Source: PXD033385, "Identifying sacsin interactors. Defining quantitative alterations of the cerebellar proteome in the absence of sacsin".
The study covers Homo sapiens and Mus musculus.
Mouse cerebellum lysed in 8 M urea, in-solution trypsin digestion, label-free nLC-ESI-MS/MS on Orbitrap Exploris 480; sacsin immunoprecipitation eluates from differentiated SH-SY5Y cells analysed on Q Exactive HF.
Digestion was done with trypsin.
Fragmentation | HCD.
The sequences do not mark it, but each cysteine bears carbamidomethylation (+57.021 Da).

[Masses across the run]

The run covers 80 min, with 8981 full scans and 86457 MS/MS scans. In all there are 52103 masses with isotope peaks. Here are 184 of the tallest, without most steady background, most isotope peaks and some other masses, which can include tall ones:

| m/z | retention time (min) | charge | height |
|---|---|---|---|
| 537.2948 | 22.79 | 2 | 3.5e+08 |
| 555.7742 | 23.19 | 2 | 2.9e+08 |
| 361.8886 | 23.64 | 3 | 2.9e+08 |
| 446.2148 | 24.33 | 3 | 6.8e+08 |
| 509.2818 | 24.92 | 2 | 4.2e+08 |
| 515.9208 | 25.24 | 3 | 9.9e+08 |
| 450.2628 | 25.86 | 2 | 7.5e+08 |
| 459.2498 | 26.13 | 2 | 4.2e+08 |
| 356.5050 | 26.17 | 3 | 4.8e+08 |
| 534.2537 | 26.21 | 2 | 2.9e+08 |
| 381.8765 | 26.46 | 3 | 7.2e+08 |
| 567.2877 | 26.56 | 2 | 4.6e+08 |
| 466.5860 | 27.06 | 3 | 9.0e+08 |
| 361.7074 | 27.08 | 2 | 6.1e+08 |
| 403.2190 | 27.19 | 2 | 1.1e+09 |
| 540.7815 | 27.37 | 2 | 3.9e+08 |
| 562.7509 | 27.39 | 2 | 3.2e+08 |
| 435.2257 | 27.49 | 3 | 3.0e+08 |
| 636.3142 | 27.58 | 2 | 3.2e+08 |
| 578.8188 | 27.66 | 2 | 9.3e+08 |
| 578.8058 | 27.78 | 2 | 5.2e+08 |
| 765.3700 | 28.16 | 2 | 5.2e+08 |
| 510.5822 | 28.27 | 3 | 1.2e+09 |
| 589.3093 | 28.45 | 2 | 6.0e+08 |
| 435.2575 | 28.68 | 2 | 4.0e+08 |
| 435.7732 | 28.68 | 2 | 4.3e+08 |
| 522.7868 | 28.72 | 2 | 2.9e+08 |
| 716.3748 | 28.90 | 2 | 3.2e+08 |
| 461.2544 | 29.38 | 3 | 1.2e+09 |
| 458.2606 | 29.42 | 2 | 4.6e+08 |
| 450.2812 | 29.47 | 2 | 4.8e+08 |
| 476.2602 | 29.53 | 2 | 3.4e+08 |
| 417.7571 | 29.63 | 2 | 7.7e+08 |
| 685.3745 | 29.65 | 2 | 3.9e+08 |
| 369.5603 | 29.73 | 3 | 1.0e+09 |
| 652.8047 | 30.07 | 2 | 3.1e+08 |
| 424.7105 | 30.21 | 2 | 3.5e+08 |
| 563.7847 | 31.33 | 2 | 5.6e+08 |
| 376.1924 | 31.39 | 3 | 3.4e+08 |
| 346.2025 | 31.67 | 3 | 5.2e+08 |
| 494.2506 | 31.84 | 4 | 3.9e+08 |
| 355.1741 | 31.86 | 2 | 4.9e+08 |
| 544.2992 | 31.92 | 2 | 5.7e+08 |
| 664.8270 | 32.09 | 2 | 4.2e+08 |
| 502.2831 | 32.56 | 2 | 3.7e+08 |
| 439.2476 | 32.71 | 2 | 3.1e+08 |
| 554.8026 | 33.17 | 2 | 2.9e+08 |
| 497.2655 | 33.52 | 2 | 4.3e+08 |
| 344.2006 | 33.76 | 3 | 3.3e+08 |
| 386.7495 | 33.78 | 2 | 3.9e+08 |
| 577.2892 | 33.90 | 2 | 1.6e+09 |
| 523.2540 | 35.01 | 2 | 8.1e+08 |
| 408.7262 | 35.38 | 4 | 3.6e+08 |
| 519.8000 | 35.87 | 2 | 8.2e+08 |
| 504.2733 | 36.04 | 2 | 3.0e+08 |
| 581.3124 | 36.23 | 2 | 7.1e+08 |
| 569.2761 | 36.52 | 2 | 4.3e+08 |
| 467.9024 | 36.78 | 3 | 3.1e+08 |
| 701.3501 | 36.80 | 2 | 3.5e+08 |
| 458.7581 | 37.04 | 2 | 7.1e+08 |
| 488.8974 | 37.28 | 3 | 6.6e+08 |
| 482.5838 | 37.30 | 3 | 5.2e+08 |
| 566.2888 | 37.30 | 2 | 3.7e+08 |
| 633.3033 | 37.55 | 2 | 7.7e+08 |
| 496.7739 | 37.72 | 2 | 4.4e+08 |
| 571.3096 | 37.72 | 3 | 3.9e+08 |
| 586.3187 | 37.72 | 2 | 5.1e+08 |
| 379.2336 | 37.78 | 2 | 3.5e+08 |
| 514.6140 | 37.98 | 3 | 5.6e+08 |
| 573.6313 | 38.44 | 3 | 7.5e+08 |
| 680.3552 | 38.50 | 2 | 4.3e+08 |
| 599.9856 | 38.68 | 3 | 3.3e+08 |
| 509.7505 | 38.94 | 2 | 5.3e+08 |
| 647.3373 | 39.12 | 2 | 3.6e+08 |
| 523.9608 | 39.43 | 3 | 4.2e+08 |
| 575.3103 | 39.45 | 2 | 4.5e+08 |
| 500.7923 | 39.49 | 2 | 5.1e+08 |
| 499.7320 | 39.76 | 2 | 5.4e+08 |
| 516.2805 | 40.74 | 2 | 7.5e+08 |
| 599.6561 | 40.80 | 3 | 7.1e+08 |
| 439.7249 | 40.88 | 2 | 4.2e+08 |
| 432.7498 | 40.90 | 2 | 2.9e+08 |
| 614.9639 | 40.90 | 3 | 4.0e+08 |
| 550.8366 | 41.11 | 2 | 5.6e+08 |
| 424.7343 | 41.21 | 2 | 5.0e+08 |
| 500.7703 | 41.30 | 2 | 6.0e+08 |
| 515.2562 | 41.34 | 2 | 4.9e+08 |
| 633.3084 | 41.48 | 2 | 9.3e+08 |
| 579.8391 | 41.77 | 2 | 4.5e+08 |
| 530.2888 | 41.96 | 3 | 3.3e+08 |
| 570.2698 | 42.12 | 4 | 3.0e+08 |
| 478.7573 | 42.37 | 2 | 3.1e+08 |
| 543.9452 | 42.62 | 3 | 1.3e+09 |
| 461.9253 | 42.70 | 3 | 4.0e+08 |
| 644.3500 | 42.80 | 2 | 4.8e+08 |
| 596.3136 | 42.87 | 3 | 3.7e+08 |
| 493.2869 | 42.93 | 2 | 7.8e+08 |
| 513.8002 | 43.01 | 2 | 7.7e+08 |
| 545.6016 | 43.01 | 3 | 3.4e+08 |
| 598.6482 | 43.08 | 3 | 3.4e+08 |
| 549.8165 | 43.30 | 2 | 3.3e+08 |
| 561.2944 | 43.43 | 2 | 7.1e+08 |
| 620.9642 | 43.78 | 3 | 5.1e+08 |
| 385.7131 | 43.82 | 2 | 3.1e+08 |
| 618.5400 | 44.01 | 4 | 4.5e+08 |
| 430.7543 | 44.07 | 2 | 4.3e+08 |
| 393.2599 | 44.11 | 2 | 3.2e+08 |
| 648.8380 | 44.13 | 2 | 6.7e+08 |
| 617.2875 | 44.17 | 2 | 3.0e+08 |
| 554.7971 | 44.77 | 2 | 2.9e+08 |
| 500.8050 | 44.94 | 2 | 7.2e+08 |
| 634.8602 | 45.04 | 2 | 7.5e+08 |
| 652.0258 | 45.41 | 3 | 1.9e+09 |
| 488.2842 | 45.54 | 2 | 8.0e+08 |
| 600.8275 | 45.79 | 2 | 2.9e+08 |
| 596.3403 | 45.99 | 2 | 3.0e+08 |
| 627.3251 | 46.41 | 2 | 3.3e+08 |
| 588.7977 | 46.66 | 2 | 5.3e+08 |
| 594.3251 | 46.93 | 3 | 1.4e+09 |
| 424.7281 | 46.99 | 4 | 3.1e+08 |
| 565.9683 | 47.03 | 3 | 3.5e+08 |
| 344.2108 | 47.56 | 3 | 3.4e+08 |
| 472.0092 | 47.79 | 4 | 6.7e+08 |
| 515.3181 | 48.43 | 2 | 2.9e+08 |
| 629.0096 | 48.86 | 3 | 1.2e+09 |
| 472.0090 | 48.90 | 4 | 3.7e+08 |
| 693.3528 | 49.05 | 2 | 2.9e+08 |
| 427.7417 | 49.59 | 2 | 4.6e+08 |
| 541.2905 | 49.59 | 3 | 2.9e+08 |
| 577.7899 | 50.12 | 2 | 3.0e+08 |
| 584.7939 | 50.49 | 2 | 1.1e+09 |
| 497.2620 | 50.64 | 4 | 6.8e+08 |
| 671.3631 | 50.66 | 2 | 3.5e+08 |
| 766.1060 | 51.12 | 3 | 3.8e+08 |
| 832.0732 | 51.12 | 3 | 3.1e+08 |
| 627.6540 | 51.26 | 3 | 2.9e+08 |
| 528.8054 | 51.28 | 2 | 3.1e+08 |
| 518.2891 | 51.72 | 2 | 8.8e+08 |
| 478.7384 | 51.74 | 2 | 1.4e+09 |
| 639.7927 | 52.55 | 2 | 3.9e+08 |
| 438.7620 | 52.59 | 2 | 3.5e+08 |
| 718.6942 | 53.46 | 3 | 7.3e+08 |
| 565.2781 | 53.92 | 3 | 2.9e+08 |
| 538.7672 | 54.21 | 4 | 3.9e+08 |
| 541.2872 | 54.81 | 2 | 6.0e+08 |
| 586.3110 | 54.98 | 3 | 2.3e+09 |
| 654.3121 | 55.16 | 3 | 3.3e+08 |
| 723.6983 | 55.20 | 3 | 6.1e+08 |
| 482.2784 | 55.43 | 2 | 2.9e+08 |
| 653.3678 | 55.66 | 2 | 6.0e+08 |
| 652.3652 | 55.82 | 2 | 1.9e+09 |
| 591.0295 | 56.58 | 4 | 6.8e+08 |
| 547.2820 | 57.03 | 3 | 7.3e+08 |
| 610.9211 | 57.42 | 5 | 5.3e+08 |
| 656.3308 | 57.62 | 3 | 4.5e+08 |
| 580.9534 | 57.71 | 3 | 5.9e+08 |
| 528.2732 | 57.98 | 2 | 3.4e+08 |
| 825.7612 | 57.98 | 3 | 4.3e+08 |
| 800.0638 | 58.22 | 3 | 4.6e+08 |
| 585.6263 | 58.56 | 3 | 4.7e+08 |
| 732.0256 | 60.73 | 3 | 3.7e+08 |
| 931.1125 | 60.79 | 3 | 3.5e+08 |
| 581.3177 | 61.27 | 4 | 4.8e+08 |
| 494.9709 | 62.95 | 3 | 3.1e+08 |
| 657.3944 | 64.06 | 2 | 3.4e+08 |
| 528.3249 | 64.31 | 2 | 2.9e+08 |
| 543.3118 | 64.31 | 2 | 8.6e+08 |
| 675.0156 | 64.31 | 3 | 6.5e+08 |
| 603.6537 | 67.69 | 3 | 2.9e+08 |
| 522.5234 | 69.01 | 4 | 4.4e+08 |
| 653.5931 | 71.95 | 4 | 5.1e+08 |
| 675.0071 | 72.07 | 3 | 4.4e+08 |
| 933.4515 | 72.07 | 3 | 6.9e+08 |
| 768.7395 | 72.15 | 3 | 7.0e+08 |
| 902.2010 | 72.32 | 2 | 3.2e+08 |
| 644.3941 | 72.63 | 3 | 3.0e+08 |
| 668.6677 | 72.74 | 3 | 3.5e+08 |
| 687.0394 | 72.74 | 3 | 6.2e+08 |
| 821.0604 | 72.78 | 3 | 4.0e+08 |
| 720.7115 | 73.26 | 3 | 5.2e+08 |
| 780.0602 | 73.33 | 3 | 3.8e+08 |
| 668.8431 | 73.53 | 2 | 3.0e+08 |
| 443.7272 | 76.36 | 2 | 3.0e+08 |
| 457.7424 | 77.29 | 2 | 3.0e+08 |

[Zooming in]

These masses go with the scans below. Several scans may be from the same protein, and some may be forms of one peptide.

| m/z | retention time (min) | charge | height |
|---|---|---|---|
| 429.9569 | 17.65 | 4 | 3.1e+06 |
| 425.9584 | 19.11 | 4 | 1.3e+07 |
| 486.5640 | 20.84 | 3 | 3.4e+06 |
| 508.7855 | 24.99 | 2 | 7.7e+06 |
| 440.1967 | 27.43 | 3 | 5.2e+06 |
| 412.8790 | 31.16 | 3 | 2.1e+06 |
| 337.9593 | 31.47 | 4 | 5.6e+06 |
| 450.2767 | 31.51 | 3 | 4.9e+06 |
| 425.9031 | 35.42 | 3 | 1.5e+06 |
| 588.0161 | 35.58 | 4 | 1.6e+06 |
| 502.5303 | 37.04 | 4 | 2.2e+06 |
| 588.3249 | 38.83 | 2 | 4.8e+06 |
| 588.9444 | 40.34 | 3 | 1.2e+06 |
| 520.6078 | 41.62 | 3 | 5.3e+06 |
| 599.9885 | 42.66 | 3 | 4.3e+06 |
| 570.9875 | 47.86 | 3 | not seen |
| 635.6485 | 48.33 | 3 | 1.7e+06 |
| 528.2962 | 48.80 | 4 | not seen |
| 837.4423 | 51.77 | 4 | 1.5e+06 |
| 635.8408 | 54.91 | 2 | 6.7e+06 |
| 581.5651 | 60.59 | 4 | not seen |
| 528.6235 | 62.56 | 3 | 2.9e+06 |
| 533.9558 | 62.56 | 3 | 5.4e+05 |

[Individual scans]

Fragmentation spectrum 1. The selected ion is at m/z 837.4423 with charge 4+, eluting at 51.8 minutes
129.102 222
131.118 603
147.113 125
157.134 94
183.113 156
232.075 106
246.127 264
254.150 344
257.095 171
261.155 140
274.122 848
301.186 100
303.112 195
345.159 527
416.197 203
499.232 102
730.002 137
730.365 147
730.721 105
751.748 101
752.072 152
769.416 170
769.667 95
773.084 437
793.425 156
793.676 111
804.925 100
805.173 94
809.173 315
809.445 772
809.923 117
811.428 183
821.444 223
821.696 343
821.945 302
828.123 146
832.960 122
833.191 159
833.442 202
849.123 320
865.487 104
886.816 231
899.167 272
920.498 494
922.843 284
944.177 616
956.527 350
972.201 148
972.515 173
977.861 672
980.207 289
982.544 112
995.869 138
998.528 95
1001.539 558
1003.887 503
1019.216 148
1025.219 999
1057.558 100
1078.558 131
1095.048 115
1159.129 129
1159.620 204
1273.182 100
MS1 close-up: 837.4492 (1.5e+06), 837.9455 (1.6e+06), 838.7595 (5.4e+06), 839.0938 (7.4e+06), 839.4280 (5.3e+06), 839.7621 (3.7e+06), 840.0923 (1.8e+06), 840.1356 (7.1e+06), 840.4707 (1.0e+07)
Annotation: y1 +K 147.113; y2 +N 261.155; y20(2+) 1159.129; y20(3+) 773.084; y21(3+) +D 811.428; y22(2+) +L 1273.182; y22(3+) 849.123; y23(3+) +I 886.816; y24(3+) +T 920.498; y25(3+) +A 944.177; y26(3+) +T 977.861; y27(3+) +A 1001.539; y28(3+) +A 1025.219; y29(3+) +C 1078.558; y29(4+) 809.173; b2 +LC 274.122; b3 +A 345.159; b4 +A 416.197; y1-H2O 129.102; y9-CH4SO 972.515; b5-H2O 499.232; a2 246.127; prec-CH4SO(4+) 821.444; prec-NH3(4+) 833.191; internal CA 232.075; internal CAA 303.112; prec-CH4SO(4+) iso1 821.696; prec-CH4SO(4+) iso2 821.945; prec-NH3(4+) iso1 833.442
Sequence: LCAATATILDKPEDRVSVTIRPGM(+15.99)TLLM(+15.99)NK, probability 0.90
Source protein: D-dopachrome decarboxylase (Ddt, O35215)

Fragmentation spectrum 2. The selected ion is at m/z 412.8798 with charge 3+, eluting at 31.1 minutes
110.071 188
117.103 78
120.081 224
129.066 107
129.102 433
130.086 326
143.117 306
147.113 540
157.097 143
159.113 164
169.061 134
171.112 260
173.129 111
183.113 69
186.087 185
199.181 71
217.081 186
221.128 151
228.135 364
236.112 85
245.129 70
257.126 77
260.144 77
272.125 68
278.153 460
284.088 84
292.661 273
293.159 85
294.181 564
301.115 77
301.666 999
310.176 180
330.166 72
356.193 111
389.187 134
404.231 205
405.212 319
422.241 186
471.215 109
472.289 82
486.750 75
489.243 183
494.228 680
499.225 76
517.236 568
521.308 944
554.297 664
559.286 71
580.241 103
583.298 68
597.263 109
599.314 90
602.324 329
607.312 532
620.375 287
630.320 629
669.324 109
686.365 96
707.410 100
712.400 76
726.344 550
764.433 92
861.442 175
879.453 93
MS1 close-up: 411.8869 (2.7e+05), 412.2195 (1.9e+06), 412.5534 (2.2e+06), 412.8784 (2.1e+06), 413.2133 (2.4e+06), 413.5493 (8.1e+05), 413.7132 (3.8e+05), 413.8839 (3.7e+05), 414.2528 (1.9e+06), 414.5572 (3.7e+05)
Annotation: y1 +K 147.113; y2 +M 278.153; y4 +SE 494.228; y5 +L 607.312; y10(2+) 583.298; b5 517.236; b6 +I 630.320; y1-H2O 129.102; y1-NH3 130.086; y2-H2O 260.144; y3-H2O 389.187; b5-H2O 499.225; a5 489.243; a6 602.324; internal LSE 330.166
Sequence: ASRDSILSEMK, probability 0.99
Source protein: Structural maintenance of chromosomes protein 3 (Smc3, Q9CW03)
Probably mixed in: VAGQDGSVVQFK, charge 3, m/z 412.22; its peaks: b2 171.112; b3 228.135; y2 294.181; b4 356.193; y3 422.241; y4 521.308; y5 620.375; y6 707.410; y7 764.433; y8 879.453

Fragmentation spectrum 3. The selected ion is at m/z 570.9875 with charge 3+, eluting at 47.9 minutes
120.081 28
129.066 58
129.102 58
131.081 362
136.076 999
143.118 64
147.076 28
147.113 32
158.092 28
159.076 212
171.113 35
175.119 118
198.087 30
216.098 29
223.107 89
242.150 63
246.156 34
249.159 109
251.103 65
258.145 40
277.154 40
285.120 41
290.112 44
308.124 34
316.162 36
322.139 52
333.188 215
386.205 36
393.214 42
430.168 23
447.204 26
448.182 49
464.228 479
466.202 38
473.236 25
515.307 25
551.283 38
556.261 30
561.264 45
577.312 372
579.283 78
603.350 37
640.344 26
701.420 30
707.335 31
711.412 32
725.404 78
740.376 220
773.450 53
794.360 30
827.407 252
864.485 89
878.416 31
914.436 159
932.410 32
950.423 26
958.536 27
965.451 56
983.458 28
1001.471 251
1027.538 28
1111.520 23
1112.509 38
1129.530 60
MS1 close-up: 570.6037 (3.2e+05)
Annotation: y1 +K 147.113; y6 603.350; y8 +GL 773.450; y10 +GQ 958.536; b2 +LQ 242.150; b6 640.344; y1-H2O 129.102; y3-NH3 258.145; y5-NH3 473.236
Sequence: LQQVNGLGQGLIQSAGK, probability 0.90
Source protein: Microtubule-actin cross-linking factor 1, isoforms 1/2/3/4 (Macf1, Q9QXZ0)
Probably mixed in: SAYSGLQSSSYLMSAR, charge 3, m/z 569.94; its peaks: b2 159.076; y1 175.119; y2 246.156; b3 322.139; y3 333.188; y4 464.228; y5 577.312; b7 707.335; y6 740.376; y7 827.407; y8 914.436; y9 1001.471; y10 1129.530

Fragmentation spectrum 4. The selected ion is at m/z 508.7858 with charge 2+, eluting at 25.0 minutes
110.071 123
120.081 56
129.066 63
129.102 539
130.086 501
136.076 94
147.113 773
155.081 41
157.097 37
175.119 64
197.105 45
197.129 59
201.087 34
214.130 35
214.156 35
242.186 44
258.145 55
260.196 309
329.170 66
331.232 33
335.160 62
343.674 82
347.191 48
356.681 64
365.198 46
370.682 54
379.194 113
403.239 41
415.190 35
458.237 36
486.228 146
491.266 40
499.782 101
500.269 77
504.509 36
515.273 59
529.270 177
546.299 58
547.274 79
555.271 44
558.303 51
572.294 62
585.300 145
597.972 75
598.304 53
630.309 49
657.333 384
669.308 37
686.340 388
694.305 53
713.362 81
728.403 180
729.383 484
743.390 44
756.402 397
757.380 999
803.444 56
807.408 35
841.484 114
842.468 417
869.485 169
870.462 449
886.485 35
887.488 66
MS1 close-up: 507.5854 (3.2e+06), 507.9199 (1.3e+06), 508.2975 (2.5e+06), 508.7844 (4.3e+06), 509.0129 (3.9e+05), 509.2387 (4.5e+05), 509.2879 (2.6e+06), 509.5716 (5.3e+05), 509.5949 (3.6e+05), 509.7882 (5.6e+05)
Annotation: y1 +K 147.113; y2 +I 260.196; y3 +A 331.232; y8 803.444; b2 +GR 214.130; b5 +GML 515.273; b5(2+) 258.145; b6 +G 572.294; b7 +N 686.340; b7(2+) 343.674; b8 +A 757.380; b8(2+) 379.194; b9 +I 870.462; y1-H2O 129.102; y1-NH3 130.086; y2-H2O 242.186; y7-NH3(2+) 365.198; b2-NH3 197.105; b6-NH3 555.271; b7-NH3 669.308; b7-NH3(2+) 335.160; b8-NH3(2+) 370.682; a8 729.383; a9 842.468; prec-H2O(2+) 499.782; prec-NH3(2+) 500.269
Sequence: GRGMLGNAIK, probability 0.99
Source protein: Phospholipid hydroperoxide glutathione peroxidase GPX4 (Gpx4, O70325)
Probably mixed in: EREAVQLM(+15.99)AEAEK, charge 3, m/z 507.25; its peaks: y3 347.191; b3 415.190; b4 486.228; y5 547.274; b5 585.300; y6 694.305; b6 713.362

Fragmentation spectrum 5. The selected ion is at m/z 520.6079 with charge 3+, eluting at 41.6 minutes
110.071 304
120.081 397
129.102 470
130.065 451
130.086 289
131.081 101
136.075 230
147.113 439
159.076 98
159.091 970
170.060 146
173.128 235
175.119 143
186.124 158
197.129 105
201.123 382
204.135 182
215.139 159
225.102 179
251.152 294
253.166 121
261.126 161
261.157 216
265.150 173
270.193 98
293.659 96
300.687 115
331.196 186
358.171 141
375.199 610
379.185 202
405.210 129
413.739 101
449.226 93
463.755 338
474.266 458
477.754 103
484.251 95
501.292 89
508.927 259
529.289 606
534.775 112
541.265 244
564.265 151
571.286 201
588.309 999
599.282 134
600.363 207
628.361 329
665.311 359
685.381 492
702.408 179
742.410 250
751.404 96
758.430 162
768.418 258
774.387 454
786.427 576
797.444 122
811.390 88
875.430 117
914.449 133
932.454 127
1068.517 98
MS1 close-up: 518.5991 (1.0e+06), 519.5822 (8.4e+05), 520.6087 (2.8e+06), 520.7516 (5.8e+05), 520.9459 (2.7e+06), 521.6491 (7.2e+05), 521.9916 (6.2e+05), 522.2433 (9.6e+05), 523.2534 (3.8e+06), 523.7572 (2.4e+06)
Annotation: y1 +K 147.113; y2 +G 204.135; y3 +G 261.157; y3(2+) 131.081; y4 +N 375.199; y5 +V 474.266; y6 +N 588.309; y7 +W 774.387; y8 +T 875.430; y9 +G 932.454; b2 +IR 270.193; b4 +VC 529.289; b4(2+) 265.150; b5 +V 628.361; b6 +G 685.381; b7 +T 786.427; y1-H2O 129.102; y1-NH3 130.086; y2-H2O 186.124; y4-NH3 358.171; y6-NH3 571.286; y7-NH3(2+) 379.185; y9-H2O 914.449; b2-NH3 253.166; b7-H2O 768.418; b8-H2O(2+) 477.754; b9-H2O(2+) 534.775; a4 501.292; a5 600.363; a7 758.430; internal GT 159.076; W immonium 159.091
Sequence: IRVCVGTWNVNGGK, probability 0.99
Source protein: Synaptojanin-1 (Synj1, Q8CHC4)

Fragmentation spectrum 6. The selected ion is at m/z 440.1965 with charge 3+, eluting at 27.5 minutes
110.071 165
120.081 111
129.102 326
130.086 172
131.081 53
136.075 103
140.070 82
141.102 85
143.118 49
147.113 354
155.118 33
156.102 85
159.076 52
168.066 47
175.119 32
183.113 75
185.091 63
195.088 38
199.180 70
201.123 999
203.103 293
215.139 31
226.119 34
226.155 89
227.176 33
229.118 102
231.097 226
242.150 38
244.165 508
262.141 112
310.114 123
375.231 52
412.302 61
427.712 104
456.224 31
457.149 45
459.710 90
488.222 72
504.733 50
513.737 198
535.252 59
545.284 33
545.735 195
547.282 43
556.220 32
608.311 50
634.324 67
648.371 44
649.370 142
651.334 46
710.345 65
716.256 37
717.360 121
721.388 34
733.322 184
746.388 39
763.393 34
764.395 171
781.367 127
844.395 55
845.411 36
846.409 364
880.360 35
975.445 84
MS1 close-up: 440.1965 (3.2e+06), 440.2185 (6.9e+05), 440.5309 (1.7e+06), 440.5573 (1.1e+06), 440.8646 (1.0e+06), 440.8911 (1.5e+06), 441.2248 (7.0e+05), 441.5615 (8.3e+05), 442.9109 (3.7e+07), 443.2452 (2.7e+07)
Annotation: y1 +K 147.113; y2 +D 262.141; y4 +CL 535.252; y5 +V 634.324; y6 +M(+15.99) 781.367; y7(2+) +H 459.710; y8 +G 975.445; y8(2+) 488.222; y9(2+) +D 545.735; b2 +DI 229.118; y1-H2O 129.102; y1-NH3 130.086; y6-CH4SO 717.360; y7-CH4SO(2+) 427.712; y8-CH4SO(2+) 456.224; y9-CH4SO(2+) 513.737; b8-CH4SO 880.360; a2 201.123; internal DGH 310.114; internal DGHM(+15.99) 457.149; H immonium 110.071
Sequence: DIDGHM(+15.99)VCLDK, probability 0.99
Source protein: Phospholipid hydroperoxide glutathione peroxidase GPX4 (Gpx4, O70325)

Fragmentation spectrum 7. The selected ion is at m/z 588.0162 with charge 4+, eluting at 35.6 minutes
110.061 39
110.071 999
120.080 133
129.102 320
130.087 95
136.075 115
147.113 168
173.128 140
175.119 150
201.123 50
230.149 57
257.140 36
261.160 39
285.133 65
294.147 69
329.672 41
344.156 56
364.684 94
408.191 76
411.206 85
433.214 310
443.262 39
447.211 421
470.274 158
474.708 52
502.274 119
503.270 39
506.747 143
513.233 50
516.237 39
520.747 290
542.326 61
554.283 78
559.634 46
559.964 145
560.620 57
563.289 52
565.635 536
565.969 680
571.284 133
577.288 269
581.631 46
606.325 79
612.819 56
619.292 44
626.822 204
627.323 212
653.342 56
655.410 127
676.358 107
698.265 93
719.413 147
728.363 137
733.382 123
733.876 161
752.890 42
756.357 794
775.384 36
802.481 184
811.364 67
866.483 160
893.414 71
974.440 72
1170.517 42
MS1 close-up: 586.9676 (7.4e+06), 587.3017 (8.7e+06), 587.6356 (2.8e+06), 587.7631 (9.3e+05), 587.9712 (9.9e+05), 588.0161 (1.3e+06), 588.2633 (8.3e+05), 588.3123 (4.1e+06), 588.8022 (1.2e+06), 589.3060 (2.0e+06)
Annotation: y1 +K 147.113; y5(2+) 329.672; y6(2+) +Y 411.206; y9 +SFD 1170.517; y12(3+) +HMV 513.233; b7 698.265; b8 +I 811.364; b9(2+) +H 474.708; y1-H2O 129.102; y1-NH3 130.087; H immonium 110.071; F immonium 120.080; Y immonium 136.075
Sequence: ASEHASDIHMVSFDYHQM(+15.99)VK selected as M+1, probability 0.75
Source protein: Synaptojanin-1 (Synj1, Q8CHC4), if the peptide is right

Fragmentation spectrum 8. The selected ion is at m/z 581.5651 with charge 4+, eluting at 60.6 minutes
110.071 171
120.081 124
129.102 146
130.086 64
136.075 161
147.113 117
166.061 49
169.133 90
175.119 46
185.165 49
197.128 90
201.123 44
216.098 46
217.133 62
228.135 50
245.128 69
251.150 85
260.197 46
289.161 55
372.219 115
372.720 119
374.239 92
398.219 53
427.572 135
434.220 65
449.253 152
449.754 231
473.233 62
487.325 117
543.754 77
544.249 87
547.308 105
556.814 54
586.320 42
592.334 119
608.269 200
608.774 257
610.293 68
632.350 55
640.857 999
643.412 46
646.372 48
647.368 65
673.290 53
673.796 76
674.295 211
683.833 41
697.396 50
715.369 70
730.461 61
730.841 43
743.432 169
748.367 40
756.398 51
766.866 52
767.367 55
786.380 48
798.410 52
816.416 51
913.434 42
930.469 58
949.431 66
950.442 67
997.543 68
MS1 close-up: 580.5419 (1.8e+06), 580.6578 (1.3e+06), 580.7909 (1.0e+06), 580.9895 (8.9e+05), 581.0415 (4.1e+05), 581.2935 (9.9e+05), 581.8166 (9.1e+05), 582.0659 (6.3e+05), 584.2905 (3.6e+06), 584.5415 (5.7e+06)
Annotation: y1 +R 175.119; y2 +N 289.161; y7 756.398; y10(2+) +SRI 556.814; y11(2+) +A 592.334; y12(2+) +P 640.857; y12(3+) 427.572; y13(2+) +L 697.396; b2 +PF 245.128; b4 +VE 473.233; b5 +L 586.320; b6 +E 715.369; b7 +T 816.416; b8 +N 930.469; y12-NH3(2+) 632.350; b7-H2O 798.410; b8-NH3 913.434; a2 217.133; F immonium 120.081
Sequence: PFVELETNLPASRIPAGLENR, probability 0.99
Source protein: D-dopachrome decarboxylase (Ddt, O35215)

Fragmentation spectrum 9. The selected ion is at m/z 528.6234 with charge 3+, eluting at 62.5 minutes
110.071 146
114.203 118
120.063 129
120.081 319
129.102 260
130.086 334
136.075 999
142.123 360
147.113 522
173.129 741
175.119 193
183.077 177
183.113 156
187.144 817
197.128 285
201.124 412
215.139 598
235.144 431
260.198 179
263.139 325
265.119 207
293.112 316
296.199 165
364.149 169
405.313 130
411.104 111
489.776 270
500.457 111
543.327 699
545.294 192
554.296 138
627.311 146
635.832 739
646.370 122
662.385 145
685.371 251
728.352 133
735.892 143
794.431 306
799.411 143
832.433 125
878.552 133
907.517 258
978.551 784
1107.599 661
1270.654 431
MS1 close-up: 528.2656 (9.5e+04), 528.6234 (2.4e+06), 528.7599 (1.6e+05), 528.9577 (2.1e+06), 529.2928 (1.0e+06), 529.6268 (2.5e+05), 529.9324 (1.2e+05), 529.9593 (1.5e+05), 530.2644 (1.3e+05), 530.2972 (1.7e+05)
Annotation: y1 +K 147.113; y2 +L 260.198; y4 +PW 543.327; y6 +NH 794.431; y7 +L 907.517; y8 +A 978.551; y8(2+) 489.776; y9 +E 1107.599; y9(2+) 554.296; y10 +Y 1270.654; y10(2+) 635.832; y11(2+) +V 685.371; y12(2+) +T 735.892; b2 +IT 215.139; y1-H2O 129.102; y1-NH3 130.086; y9-H2O(2+) 545.294; y10-NH3(2+) 627.311; b2-H2O 197.128; b3-H2O 296.199; a2 187.144; internal TV-CO 173.129; internal TV-H2O 183.113; internal TV 201.124; internal VY-CO 235.144; internal VY 263.139; internal YE-CO 265.119; internal YE 293.112; internal YEA 364.149; H immonium 110.071; Y immonium 136.075
Sequence: ITVYEALNHPWLK, probability 0.99
Source protein: Peripheral plasma membrane protein CASK (Cask, O70589)

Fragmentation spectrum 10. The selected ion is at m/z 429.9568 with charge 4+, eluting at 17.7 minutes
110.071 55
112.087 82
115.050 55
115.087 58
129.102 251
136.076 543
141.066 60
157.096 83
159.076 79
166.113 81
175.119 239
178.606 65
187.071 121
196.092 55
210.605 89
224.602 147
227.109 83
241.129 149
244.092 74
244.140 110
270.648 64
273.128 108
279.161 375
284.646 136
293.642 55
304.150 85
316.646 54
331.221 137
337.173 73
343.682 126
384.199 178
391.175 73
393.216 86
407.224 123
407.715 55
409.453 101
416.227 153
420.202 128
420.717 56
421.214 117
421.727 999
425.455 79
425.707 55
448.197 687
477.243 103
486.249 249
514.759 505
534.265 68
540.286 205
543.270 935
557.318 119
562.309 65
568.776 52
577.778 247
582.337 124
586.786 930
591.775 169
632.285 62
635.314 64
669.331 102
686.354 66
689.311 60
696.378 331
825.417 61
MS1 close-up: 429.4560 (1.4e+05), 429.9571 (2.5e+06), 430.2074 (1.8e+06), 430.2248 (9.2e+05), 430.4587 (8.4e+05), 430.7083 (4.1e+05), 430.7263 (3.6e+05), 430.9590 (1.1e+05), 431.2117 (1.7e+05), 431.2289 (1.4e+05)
Annotation: y1 +R 175.119; y2 +R 331.221; y2(2+) 166.113; y4 +PE 557.318; y4(2+) 279.161; y5 +E 686.354; y5(2+) 343.682; y6(2+) +V 393.216; y7(2+) +G 421.727; y8(2+) +E 486.249; y9(2+) +G 514.759; y10(2+) +G 543.270; y11(2+) +S 586.786; y12(2+) +P 635.314; b2 +SR 244.140; b3 +M(+15.99) 391.175; b3(2+) 196.092; b4 +G 448.197; b4(2+) 224.602; b5(2+) +P 273.128; b6 +S 632.285; b6(2+) 316.646; b7 +G 689.311; y4-NH3 540.286; y4-NH3(2+) 270.648; y5-NH3 669.331; y7-NH3 825.417; y8-H2O(2+) 477.243; y10-H2O(2+) 534.265; y11-H2O(2+) 577.778; b4-CH4SO 384.199; a4 420.202; prec-H2O(4+) 425.455; internal GG 115.050; internal GV-CO 129.102; internal GV 157.096; internal GE-CO 159.076; internal GE 187.071; internal GGE 244.092; R-NH3 immonium 112.087; prec-H2O(4+) iso1 425.707
Sequence: SRM(+15.99)GPSGGEGVEPERR, probability 0.99
Source protein: LIM and SH3 domain protein 1 (Lasp1, Q61792)

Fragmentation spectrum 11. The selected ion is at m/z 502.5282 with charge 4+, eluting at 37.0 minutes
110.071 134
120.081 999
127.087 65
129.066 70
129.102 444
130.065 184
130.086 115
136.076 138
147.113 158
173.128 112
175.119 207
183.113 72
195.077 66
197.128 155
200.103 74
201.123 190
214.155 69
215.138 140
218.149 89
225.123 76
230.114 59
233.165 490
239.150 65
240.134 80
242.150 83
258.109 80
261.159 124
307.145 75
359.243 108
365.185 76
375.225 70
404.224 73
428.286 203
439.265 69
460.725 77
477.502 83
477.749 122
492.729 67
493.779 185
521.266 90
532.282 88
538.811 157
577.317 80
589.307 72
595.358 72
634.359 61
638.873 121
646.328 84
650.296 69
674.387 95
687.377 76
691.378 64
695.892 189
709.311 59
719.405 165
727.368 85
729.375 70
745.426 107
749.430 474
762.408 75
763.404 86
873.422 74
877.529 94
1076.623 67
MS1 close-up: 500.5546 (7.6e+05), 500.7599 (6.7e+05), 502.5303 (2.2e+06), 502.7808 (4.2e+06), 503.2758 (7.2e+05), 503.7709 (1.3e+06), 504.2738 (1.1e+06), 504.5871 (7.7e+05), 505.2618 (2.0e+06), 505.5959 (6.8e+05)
Annotation: y1 +K 147.113; y2 +A 218.149; y4 +PL 428.286; y7 +PSH 749.430; y8 +K 877.529; y8(2+) 439.265; y10 +AQ 1076.623; y10(2+) 538.811; y11(2+) +L 595.358; y12(2+) +S 638.873; y13(2+) +N 695.892; y14(2+) +V 745.426; b2 +FL 261.159; y1-H2O 129.102; y1-NH3 130.086; y2-NH3 201.123; y6-H2O 634.359; y13-NH3(2+) 687.377; a2 233.165; internal AQ 200.103; internal LQ-CO 214.155; internal QE-CO 230.114; internal LQ 242.150; internal QE 258.109; H immonium 110.071; F immonium 120.081
Sequence: FLQEVNSLAQKPSHPLAK, probability 0.99
Source protein: HECT domain E3 ubiquitin protein ligase 4 (Hectd4, E9Q2E4)

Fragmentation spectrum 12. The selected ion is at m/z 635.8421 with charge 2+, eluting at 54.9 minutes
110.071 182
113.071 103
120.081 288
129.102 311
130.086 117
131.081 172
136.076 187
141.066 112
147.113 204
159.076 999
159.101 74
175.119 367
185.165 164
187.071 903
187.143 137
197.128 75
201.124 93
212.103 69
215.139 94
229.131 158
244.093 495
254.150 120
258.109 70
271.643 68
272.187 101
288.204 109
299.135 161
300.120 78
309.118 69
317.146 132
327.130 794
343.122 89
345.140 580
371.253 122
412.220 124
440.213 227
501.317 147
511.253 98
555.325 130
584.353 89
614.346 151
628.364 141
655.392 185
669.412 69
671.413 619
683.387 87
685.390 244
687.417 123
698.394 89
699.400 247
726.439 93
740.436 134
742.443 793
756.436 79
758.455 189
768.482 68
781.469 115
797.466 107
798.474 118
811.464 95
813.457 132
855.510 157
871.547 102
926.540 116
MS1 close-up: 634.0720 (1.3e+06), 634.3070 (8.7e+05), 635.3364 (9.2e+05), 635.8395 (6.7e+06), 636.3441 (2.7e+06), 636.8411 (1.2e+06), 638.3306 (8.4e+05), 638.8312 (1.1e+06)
Annotation: y1 +K 147.113; y6 628.364; y7 +K 756.436; y8 +G 813.457; y9 +L 926.540; b2 +QD 244.093; b3 +T 345.140; y1-H2O 129.102; y1-NH3 130.086; b3-H2O 327.130; b4-H2O 440.213; a3 317.146; internal GPG 212.103
Sequence: QDTLGKGPGRNK, probability 0.55
Source protein: Uncharacterized protein (1700061I17Rik, Q9D9J4), if the peptide is right

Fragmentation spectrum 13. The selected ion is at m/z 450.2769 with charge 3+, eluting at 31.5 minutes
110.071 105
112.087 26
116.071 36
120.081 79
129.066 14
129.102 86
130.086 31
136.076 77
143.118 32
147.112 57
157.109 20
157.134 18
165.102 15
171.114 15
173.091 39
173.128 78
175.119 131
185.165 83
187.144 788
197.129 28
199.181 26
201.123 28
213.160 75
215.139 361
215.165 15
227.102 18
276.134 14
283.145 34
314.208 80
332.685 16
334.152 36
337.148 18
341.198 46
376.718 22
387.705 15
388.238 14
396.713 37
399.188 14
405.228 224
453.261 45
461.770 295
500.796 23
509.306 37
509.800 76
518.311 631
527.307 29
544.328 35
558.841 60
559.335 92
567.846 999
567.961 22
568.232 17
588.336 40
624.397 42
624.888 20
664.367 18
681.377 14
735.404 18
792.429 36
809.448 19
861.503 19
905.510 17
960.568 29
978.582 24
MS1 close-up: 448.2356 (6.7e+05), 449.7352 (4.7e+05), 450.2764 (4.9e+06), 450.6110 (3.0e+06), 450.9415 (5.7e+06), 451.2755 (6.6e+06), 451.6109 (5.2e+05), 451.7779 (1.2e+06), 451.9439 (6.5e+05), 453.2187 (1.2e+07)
Annotation: y1 +R 175.119; y3 +GR 388.238; y5 +GV 544.328; y6(2+) +H 341.198; y7(2+) +A 376.718; y8 +G 809.448; y8(2+) 405.228; y9(2+) +L 461.770; y10(2+) +L 518.311; y11(2+) +V 567.846; b2 +TL 215.139; b3 +V 314.208; b11(2+) 509.800; y1-H2O 157.109; y5-NH3 527.307; y6-NH3 664.367; y6-NH3(2+) 332.685; y7-NH3 735.404; y8-NH3 792.429; y8-NH3(2+) 396.713; y9-NH3 905.510; y9-NH3(2+) 453.261; y11-NH3(2+) 559.335; b2-H2O 197.129; b11-H2O(2+) 500.796; a2 187.144; internal GA 129.066; internal LG-CO 143.118; internal LG 171.114; internal LV-CO 185.165; internal LV 213.160; H immonium 110.071; R-NH3 immonium 112.087
Sequence: TLVLLGAHGVGRR, probability 0.99
Source protein: Peripheral plasma membrane protein CASK (Cask, O70589)

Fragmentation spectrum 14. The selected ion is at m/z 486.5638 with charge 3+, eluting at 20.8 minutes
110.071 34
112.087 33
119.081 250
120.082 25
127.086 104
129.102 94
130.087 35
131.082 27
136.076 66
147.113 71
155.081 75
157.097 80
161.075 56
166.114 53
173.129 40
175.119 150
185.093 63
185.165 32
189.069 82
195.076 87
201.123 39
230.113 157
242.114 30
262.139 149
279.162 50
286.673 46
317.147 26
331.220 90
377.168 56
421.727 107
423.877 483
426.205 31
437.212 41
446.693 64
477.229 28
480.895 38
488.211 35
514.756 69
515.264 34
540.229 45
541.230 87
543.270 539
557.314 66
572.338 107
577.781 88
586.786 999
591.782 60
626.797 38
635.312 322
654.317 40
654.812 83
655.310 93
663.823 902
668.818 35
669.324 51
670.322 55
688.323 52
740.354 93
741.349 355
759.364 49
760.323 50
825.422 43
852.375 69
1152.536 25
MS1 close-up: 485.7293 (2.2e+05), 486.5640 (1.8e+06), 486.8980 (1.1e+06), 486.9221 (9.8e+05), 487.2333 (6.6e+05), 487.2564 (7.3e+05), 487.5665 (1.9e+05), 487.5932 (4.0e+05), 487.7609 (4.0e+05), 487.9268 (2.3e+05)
Compared with scan 10, the neutral mass is about 259.13 Da lighter. Shared peaks include that scan's y2(2+), y4, y4(2+), y7(2+), y9(2+), y10(2+), y11(2+) and y12(2+). Shifted by that mass: that scan's b4 to 189.069 (b2 here).
Annotation: y1 +R 175.119; y2 +R 331.220; y2(2+) 166.114; y4 +PE 557.314; y4(2+) 279.162; y7(2+) +GVE 421.727; y9(2+) +GE 514.756; y10(2+) +G 543.270; y11(2+) +S 586.786; y12(2+) +P 635.312; y12(3+) 423.877; y13(2+) +G 663.823; b2 +MG 189.069; y7-NH3 825.422; y11-H2O(2+) 577.781; y12-NH3(2+) 626.797; y13-H2O(2+) 654.812; y13-NH3(2+) 655.310; a2 161.075; internal GP-CO 127.086; internal GV-CO 129.102; internal GP 155.081; internal GV 157.097; internal PS 185.093; internal GPS 242.114; R-NH3 immonium 112.087
Sequence: MGPSGGEGVEPERR, probability 0.99
Source protein: LIM and SH3 domain protein 1 (Lasp1, Q61792)

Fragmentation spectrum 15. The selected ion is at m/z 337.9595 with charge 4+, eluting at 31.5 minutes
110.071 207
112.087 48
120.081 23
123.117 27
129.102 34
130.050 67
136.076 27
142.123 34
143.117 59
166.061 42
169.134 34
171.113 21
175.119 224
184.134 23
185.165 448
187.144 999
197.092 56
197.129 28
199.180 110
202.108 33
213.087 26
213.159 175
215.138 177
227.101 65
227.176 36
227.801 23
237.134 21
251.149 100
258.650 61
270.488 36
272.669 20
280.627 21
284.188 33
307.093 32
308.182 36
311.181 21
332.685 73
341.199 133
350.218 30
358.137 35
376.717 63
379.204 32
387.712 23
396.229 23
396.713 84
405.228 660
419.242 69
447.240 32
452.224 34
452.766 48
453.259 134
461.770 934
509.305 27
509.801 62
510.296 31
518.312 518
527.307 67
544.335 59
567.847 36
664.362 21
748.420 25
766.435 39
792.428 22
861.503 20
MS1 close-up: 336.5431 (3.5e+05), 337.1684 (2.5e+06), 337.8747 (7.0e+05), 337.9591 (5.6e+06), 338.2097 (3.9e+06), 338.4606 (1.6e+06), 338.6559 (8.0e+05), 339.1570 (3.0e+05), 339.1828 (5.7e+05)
The same neutral mass as scan 13, in a different charge state and at about the same time. Shared peaks include scan 13's y1, y5, y6(2+), y7(2+), y8(2+), y9(2+), y10(2+) and y11(2+).
Annotation: y1 +R 175.119; y5 544.335; y5(2+) 272.669; y6(2+) +H 341.199; y6(3+) 227.801; y7(2+) +A 376.717; y8(2+) +G 405.228; y8(3+) 270.488; y9(2+) +L 461.770; y9(3+) 308.182; y10(2+) +L 518.312; y11(2+) +V 567.847; b2 +TL 215.138; b11(2+) 509.801; y5-NH3 527.307; y6-NH3 664.362; y6-NH3(2+) 332.685; y8-NH3 792.428; y8-NH3(2+) 396.713; y9-NH3(2+) 453.259; b2-H2O 197.129; a2 187.144; internal LG-CO 143.117; internal LG 171.113; internal LV-CO 185.165; internal LL-CO 199.180; internal LV 213.159; internal LL 227.176; H immonium 110.071; R-NH3 immonium 112.087
Sequence: TLVLLGAHGVGRR, probability 0.99
Source protein: Peripheral plasma membrane protein CASK (Cask, O70589)

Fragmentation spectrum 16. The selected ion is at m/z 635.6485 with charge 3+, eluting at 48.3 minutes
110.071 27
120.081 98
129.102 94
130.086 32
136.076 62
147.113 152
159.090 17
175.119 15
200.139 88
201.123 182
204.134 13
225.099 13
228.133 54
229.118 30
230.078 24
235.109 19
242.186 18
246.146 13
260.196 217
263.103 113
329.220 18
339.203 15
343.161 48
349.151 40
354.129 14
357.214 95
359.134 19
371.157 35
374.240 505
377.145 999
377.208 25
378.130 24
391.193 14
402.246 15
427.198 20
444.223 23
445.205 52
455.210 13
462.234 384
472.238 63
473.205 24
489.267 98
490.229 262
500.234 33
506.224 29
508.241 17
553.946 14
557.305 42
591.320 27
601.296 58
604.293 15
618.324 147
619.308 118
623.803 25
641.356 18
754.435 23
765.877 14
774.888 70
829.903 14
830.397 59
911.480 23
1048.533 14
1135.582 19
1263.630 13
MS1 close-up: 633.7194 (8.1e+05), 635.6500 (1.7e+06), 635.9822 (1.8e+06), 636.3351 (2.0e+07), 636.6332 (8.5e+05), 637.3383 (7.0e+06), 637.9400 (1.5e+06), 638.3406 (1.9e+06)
Annotation: y1 +K 147.113; y9 911.480; y10 +H 1048.533; y11 +S 1135.582; y12 +Q 1263.630; y15(2+) +GDI 774.888; b2 +DL 229.118; b16(2+) 830.397; y1-H2O 129.102; y1-NH3 130.086; y12-NH3(2+) 623.803; y15-H2O(2+) 765.877; y16-H2O(2+) 829.903; a2 201.123; H immonium 110.071; F immonium 120.081
Sequence: DLQGDIQSHSTSFATAVK, probability 0.90
Source protein: Microtubule-actin cross-linking factor 1, isoforms 1/2/3/4 (Macf1, Q9QXZ0)

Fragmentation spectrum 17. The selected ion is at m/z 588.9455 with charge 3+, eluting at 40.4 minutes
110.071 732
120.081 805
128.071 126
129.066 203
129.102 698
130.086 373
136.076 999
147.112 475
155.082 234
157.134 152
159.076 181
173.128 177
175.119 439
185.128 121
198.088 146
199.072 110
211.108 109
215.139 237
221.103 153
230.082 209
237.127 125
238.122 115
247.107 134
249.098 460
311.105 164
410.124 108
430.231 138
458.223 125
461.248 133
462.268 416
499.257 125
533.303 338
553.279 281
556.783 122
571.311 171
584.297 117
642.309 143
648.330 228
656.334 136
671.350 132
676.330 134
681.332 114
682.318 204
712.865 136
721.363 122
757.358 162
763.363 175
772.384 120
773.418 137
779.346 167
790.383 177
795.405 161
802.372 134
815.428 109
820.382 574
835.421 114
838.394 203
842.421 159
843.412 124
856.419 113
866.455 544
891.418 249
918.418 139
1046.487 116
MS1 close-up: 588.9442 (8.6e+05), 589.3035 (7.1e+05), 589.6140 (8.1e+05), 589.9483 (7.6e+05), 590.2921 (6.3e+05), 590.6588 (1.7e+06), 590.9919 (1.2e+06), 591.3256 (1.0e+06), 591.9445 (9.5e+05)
Annotation: y1 +R 175.119; y4 +SSL 462.268; y5 +A 533.303; y6 +D 648.330; y7 +D 763.363; y8 +G 820.382; y9 +A 891.418; b2 +AG 129.066; b5 +SEL 458.223; b6 +L 571.311; y8-H2O 802.372; y17-H2O(2+) 838.394; b3-H2O 198.088; b9-H2O 856.419; a5 430.231
Sequence: AGSELLESSAGDDASSLR, probability 0.99
Source protein: Microtubule-actin cross-linking factor 1, isoforms 1/2/3/4 (Macf1, Q9QXZ0)

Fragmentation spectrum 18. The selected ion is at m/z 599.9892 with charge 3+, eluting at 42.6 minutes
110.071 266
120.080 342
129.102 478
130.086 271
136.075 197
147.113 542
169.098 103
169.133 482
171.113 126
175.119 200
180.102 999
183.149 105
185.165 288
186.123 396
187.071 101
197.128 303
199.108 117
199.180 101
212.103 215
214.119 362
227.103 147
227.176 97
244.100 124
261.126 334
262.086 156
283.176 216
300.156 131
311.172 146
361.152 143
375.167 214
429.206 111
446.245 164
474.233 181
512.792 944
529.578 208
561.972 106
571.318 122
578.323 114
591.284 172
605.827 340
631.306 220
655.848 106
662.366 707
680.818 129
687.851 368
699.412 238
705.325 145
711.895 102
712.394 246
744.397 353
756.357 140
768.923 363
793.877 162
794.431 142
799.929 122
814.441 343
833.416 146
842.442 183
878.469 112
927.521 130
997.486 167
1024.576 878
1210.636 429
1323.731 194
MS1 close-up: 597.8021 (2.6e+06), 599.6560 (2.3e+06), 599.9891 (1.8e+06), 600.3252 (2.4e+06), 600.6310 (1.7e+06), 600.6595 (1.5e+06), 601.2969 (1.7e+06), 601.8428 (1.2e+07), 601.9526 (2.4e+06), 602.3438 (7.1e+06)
Annotation: y1 +K 147.113; y5 591.284; y6 +N 705.325; y7 +K 833.416; y11(2+) 631.306; y12(2+) +L 687.851; y13(2+) +I 744.397; y15(2+) +PV 842.442; y15(3+) 561.972; b3 +GGP 212.103; b4 +V 311.172; y1-H2O 129.102; y1-NH3 130.086; y12-CH4SO(2+) 655.848; y13-CH4SO(2+) 712.394; a4 283.176
Sequence: GGPVILADEIKNPAM(+15.99)EK, probability 0.90
Source protein: Arfaptin-1 (Arfip1, G5E8V9)
Probably mixed in: IM(+15.99)NVIGEPIDERGPIK, charge 3, m/z 599.66; its peaks: b2 261.126; b3 375.167; y6 699.412; y7 814.441; y8 927.521; y9 1024.576; y11 1210.636; y12 1323.731

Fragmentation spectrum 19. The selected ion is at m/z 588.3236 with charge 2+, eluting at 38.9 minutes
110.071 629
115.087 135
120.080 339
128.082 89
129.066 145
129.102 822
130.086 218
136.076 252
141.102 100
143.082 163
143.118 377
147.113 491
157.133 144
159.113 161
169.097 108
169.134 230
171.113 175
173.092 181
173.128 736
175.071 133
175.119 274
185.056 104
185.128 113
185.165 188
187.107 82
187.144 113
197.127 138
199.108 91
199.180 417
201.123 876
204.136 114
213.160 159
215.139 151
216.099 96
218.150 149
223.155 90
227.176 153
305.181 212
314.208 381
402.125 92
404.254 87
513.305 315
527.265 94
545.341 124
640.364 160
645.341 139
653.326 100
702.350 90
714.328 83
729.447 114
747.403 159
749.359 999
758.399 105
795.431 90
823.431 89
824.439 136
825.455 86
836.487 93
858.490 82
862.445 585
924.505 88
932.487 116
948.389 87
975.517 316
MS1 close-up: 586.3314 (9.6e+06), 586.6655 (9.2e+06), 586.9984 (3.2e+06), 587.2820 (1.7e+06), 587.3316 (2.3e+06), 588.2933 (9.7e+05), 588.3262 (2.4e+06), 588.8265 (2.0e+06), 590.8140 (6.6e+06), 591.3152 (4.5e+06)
Annotation: y1 +K 147.113; y2 +G 204.136; y3 +T 305.181; y4 +V 404.254; y7 +GCQ 749.359; y8 +I 862.445; b2 +SL 201.123; b3 +L 314.208; y1-H2O 129.102; y1-NH3 130.086; y2-NH3 187.107; a2 173.128
Sequence: SLLIGCQVTGK, probability 0.99
Source protein: ATP-sensitive inward rectifier potassium channel 10 (Kcnj10, Q9JM63)

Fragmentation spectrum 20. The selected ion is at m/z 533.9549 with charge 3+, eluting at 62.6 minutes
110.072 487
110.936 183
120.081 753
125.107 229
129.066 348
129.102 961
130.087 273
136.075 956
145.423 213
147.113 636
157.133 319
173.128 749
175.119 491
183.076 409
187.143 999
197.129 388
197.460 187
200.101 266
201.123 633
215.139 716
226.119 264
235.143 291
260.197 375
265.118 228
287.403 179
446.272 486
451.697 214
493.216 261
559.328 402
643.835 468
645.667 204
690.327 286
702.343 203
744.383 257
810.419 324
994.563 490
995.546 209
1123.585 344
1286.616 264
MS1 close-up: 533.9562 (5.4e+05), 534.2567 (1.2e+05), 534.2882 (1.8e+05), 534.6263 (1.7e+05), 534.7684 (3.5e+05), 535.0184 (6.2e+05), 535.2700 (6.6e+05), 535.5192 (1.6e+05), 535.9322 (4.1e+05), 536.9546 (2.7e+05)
Relative to scan 9, this peptide measures about 15.99 Da heavier. The peaks in common include that scan's b2, y1 and y2. Moved by the same mass, divided by the ion's charge: that scan's y4 to 559.328, y6 to 810.419, y8 to 994.563, y9 to 1123.585, y10(2+) to 643.835.
Annotation: y1 +K 147.113; y2 +L 260.197; y4 +PW(+15.99) 559.328; y6 +NH 810.419; y8 +AL 994.563; y9 +E 1123.585; y10(2+) +Y 643.835; b2 +IT 215.139; y1-H2O 129.102; y1-NH3 130.087; b2-H2O 197.129; a2 187.143; internal TV-CO 173.128; internal TV 201.123; H immonium 110.072; Y immonium 136.075
Sequence: ITVYEALNHPW(+15.99)LK, probability 0.55 or ITVYEALNHP(+15.99)WLK, probability 0.15
Source protein: Peripheral plasma membrane protein CASK (Cask, O70589), if the peptide is right

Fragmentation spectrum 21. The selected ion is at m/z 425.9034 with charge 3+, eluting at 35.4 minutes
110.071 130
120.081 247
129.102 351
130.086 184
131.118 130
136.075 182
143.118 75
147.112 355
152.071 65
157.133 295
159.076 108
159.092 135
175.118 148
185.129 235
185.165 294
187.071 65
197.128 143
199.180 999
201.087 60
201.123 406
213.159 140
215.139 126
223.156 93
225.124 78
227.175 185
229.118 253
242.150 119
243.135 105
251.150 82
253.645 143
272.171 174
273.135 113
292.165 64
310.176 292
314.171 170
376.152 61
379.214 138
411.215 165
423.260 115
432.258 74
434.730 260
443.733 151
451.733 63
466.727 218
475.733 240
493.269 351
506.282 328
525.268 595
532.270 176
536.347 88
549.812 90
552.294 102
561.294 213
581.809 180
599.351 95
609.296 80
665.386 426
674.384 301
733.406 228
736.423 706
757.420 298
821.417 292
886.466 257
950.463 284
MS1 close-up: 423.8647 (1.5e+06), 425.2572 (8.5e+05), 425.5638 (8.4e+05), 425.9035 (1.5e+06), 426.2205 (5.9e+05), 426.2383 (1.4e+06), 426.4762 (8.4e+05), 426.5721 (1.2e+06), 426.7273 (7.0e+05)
Annotation: y1 +K 147.112; y3 +RE 432.258; y4 +E 561.294; y5 +L 674.384; y6 +M(+15.99) 821.417; y6(2+) 411.215; y7 +E 950.463; y7(2+) 475.733; y8(2+) +V 525.268; y9(2+) +I 581.809; b2 +LI 227.175; y1-H2O 129.102; y1-NH3 130.086; y6-CH4SO 757.420; y6-CH4SO(2+) 379.214; y7-CH4SO 886.466; y7-CH4SO(2+) 443.733; y7-H2O(2+) 466.727; y8-CH4SO(2+) 493.269; y9-CH4SO(2+) 549.812; a2 199.180; internal VEM(+15.99) 376.152
Sequence: LIVEM(+15.99)LEREK, probability 0.99
Source protein: Microtubule-actin cross-linking factor 1, isoforms 1/2/3/4 (Macf1, Q9QXZ0)

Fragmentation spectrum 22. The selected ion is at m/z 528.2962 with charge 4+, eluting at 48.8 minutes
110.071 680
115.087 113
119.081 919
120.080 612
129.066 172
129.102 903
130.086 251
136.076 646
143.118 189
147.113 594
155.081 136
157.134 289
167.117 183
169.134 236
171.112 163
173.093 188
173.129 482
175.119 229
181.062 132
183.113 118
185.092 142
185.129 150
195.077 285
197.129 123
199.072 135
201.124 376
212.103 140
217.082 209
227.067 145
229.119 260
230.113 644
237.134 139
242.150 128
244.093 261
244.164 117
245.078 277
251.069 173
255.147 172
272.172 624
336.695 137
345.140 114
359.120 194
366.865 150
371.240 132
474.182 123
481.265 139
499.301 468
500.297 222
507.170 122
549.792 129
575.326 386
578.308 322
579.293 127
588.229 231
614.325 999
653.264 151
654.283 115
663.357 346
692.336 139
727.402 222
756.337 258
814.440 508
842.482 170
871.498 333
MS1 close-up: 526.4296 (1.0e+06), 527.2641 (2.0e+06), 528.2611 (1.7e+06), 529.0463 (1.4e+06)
Annotation: y1 +R 175.119; y2 +P 272.172; y8(2+) 481.265; y9(2+) +H 549.792; y9(3+) 366.865; y10(2+) +G 578.308; y12(2+) +GL 663.357; b5 575.326; b6(2+) +P 336.695; b8 +LG 842.482; y2-NH3 255.147; H immonium 110.071; F immonium 120.080; Y immonium 136.076
Sequence: SRALFPLGLGHAAEYVRPR, probability 0.99
Source protein: Ubiquinone biosynthesis monooxygenase COQ6, mitochondrial (Coq6, Q8R1S0)
Probably mixed in: VECTYISIDQVPR, charge 3, m/z 527.26; its peaks: b2 229.119; y3 371.240; y4 499.301; y5 614.325; b5 653.264; y7 814.440

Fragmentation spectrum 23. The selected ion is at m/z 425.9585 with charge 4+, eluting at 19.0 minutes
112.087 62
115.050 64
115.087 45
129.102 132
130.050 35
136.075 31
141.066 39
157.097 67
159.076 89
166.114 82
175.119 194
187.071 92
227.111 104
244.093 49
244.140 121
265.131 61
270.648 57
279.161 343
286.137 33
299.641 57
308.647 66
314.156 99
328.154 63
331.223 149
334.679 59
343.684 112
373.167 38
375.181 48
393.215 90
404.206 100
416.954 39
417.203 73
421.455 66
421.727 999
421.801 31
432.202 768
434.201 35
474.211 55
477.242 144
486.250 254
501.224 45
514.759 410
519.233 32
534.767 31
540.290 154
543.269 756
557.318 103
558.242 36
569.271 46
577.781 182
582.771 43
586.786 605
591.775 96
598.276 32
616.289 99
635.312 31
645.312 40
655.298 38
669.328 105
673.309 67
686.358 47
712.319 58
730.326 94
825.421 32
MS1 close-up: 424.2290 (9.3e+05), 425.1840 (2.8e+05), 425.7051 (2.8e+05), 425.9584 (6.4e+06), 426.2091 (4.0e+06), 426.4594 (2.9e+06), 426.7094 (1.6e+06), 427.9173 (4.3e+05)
Relative to scan 10, the neutral mass is about 15.99 Da lighter. Recurring here: that scan's y5(2+), y6(2+), y7(2+), y8(2+), y9(2+), y10(2+), y11(2+) and y12(2+). Shifted by that mass, divided by the ion's charge: scan 10's b3 to 375.181, b4 to 432.202, b5(2+) to 265.131, b6 to 616.289, b6(2+) to 308.647.
Annotation: y1 +R 175.119; y2 +R 331.223; y2(2+) 166.114; y4 +PE 557.318; y4(2+) 279.161; y5 +E 686.358; y5(2+) 343.684; y6(2+) +V 393.215; y7(2+) +G 421.727; y8(2+) +E 486.250; y9(2+) +G 514.759; y10(2+) +G 543.269; y11(2+) +S 586.786; y12(2+) +P 635.312; b2 +SR 244.140; b3 +M 375.181; b4 +G 432.202; b5(2+) +P 265.131; b6 +S 616.289; b6(2+) 308.647; b7 +G 673.309; b8 +G 730.326; y4-NH3 540.290; y4-NH3(2+) 270.648; y5-NH3 669.328; y5-H2O(2+) 334.679; y7-NH3 825.421; y8-H2O(2+) 477.242; y11-H2O(2+) 577.781; b2-NH3 227.111; b6-H2O 598.276; b6-H2O(2+) 299.641; b7-H2O 655.298; b7-H2O(2+) 328.154; b8-H2O 712.319; a4 404.206; a7 645.312; prec-H2O(4+) 421.455; internal GG 115.050; internal GV-CO 129.102; internal GV 157.097; internal GE-CO 159.076; internal GE 187.071; internal GGE 244.093; R-NH3 immonium 112.087
Sequence: SRMGPSGGEGVEPERR, probability 0.99
Source protein: LIM and SH3 domain protein 1 (Lasp1, Q61792)

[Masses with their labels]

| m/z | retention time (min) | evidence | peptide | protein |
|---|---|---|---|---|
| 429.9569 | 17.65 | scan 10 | SRM(+15.99)GPSGGEGVEPERR | Lasp1 |
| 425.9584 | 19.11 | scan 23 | SRMGPSGGEGVEPERR | Lasp1 |
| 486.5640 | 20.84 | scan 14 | MGPSGGEGVEPERR | Lasp1 |
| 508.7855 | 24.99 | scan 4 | GRGMLGNAIK | Gpx4 |
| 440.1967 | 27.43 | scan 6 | DIDGHM(+15.99)VCLDK | Gpx4 |
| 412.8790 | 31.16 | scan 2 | ASRDSILSEMK | Smc3 |
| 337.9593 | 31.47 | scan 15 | TLVLLGAHGVGRR | Cask |
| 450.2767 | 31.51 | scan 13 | TLVLLGAHGVGRR | Cask |
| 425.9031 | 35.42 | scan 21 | LIVEM(+15.99)LEREK | Macf1 |
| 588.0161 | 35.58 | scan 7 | ASEHASDIHMVSFDYHQM(+15.99)VK selected as M+1 (uncertain) | Synj1, if the peptide is right |
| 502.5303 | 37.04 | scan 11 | FLQEVNSLAQKPSHPLAK | Hectd4 |
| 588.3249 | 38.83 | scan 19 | SLLIGCQVTGK | Kcnj10 |
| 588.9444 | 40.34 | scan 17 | AGSELLESSAGDDASSLR | Macf1 |
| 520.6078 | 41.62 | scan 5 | IRVCVGTWNVNGGK | Synj1 |
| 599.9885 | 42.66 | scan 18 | GGPVILADEIKNPAM(+15.99)EK | Arfip1 |
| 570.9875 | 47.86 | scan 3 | LQQVNGLGQGLIQSAGK | Macf1 |
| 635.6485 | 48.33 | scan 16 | DLQGDIQSHSTSFATAVK | Macf1 |
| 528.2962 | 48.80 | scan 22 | SRALFPLGLGHAAEYVRPR | Coq6 |
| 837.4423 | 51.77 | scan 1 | LCAATATILDKPEDRVSVTIRPGM(+15.99)TLLM(+15.99)NK | Ddt |
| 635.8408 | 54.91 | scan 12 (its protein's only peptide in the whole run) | QDTLGKGPGRNK (uncertain) | Uncharacterized protein (Q9D9J4), if the peptide is right (rests on one peptide) |
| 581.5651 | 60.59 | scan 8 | PFVELETNLPASRIPAGLENR | Ddt |
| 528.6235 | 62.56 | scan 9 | ITVYEALNHPWLK | Cask |
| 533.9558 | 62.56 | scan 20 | ITVYEALNHPW(+15.99)LK (uncertain) | Cask, if the peptide is right |

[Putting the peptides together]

- Scans 1 and 8: 2 peptides of D-dopachrome decarboxylase (Ddt, O35215). These scans cover residues 2-52 of its 118 residues.
- Scans 3, 16, 17 and 21: 4 peptides of Microtubule-actin cross-linking factor 1, isoforms 1/2/3/4 (Macf1, Q9QXZ0). These scans cover residues 408-417, 3622-3639, 5250-5266 and 6242-6259 of its 7354 residues.
- Scans 4 and 6: 2 peptides of Phospholipid hydroperoxide glutathione peroxidase GPX4 (Gpx4, O70325). These scans cover residues 48-58 and 153-162 of its 197 residues.
- Scans 9, 13 and 15: 2 peptides of Peripheral plasma membrane protein CASK (Cask, O70589). These scans cover residues 265-277 and 741-753 of its 926 residues. Scan 20 may belong here too.
- Scans 10, 14 and 23: 2 peptides of LIM and SH3 domain protein 1 (Lasp1, Q61792). These scans cover residues 129-144 of its 263 residues.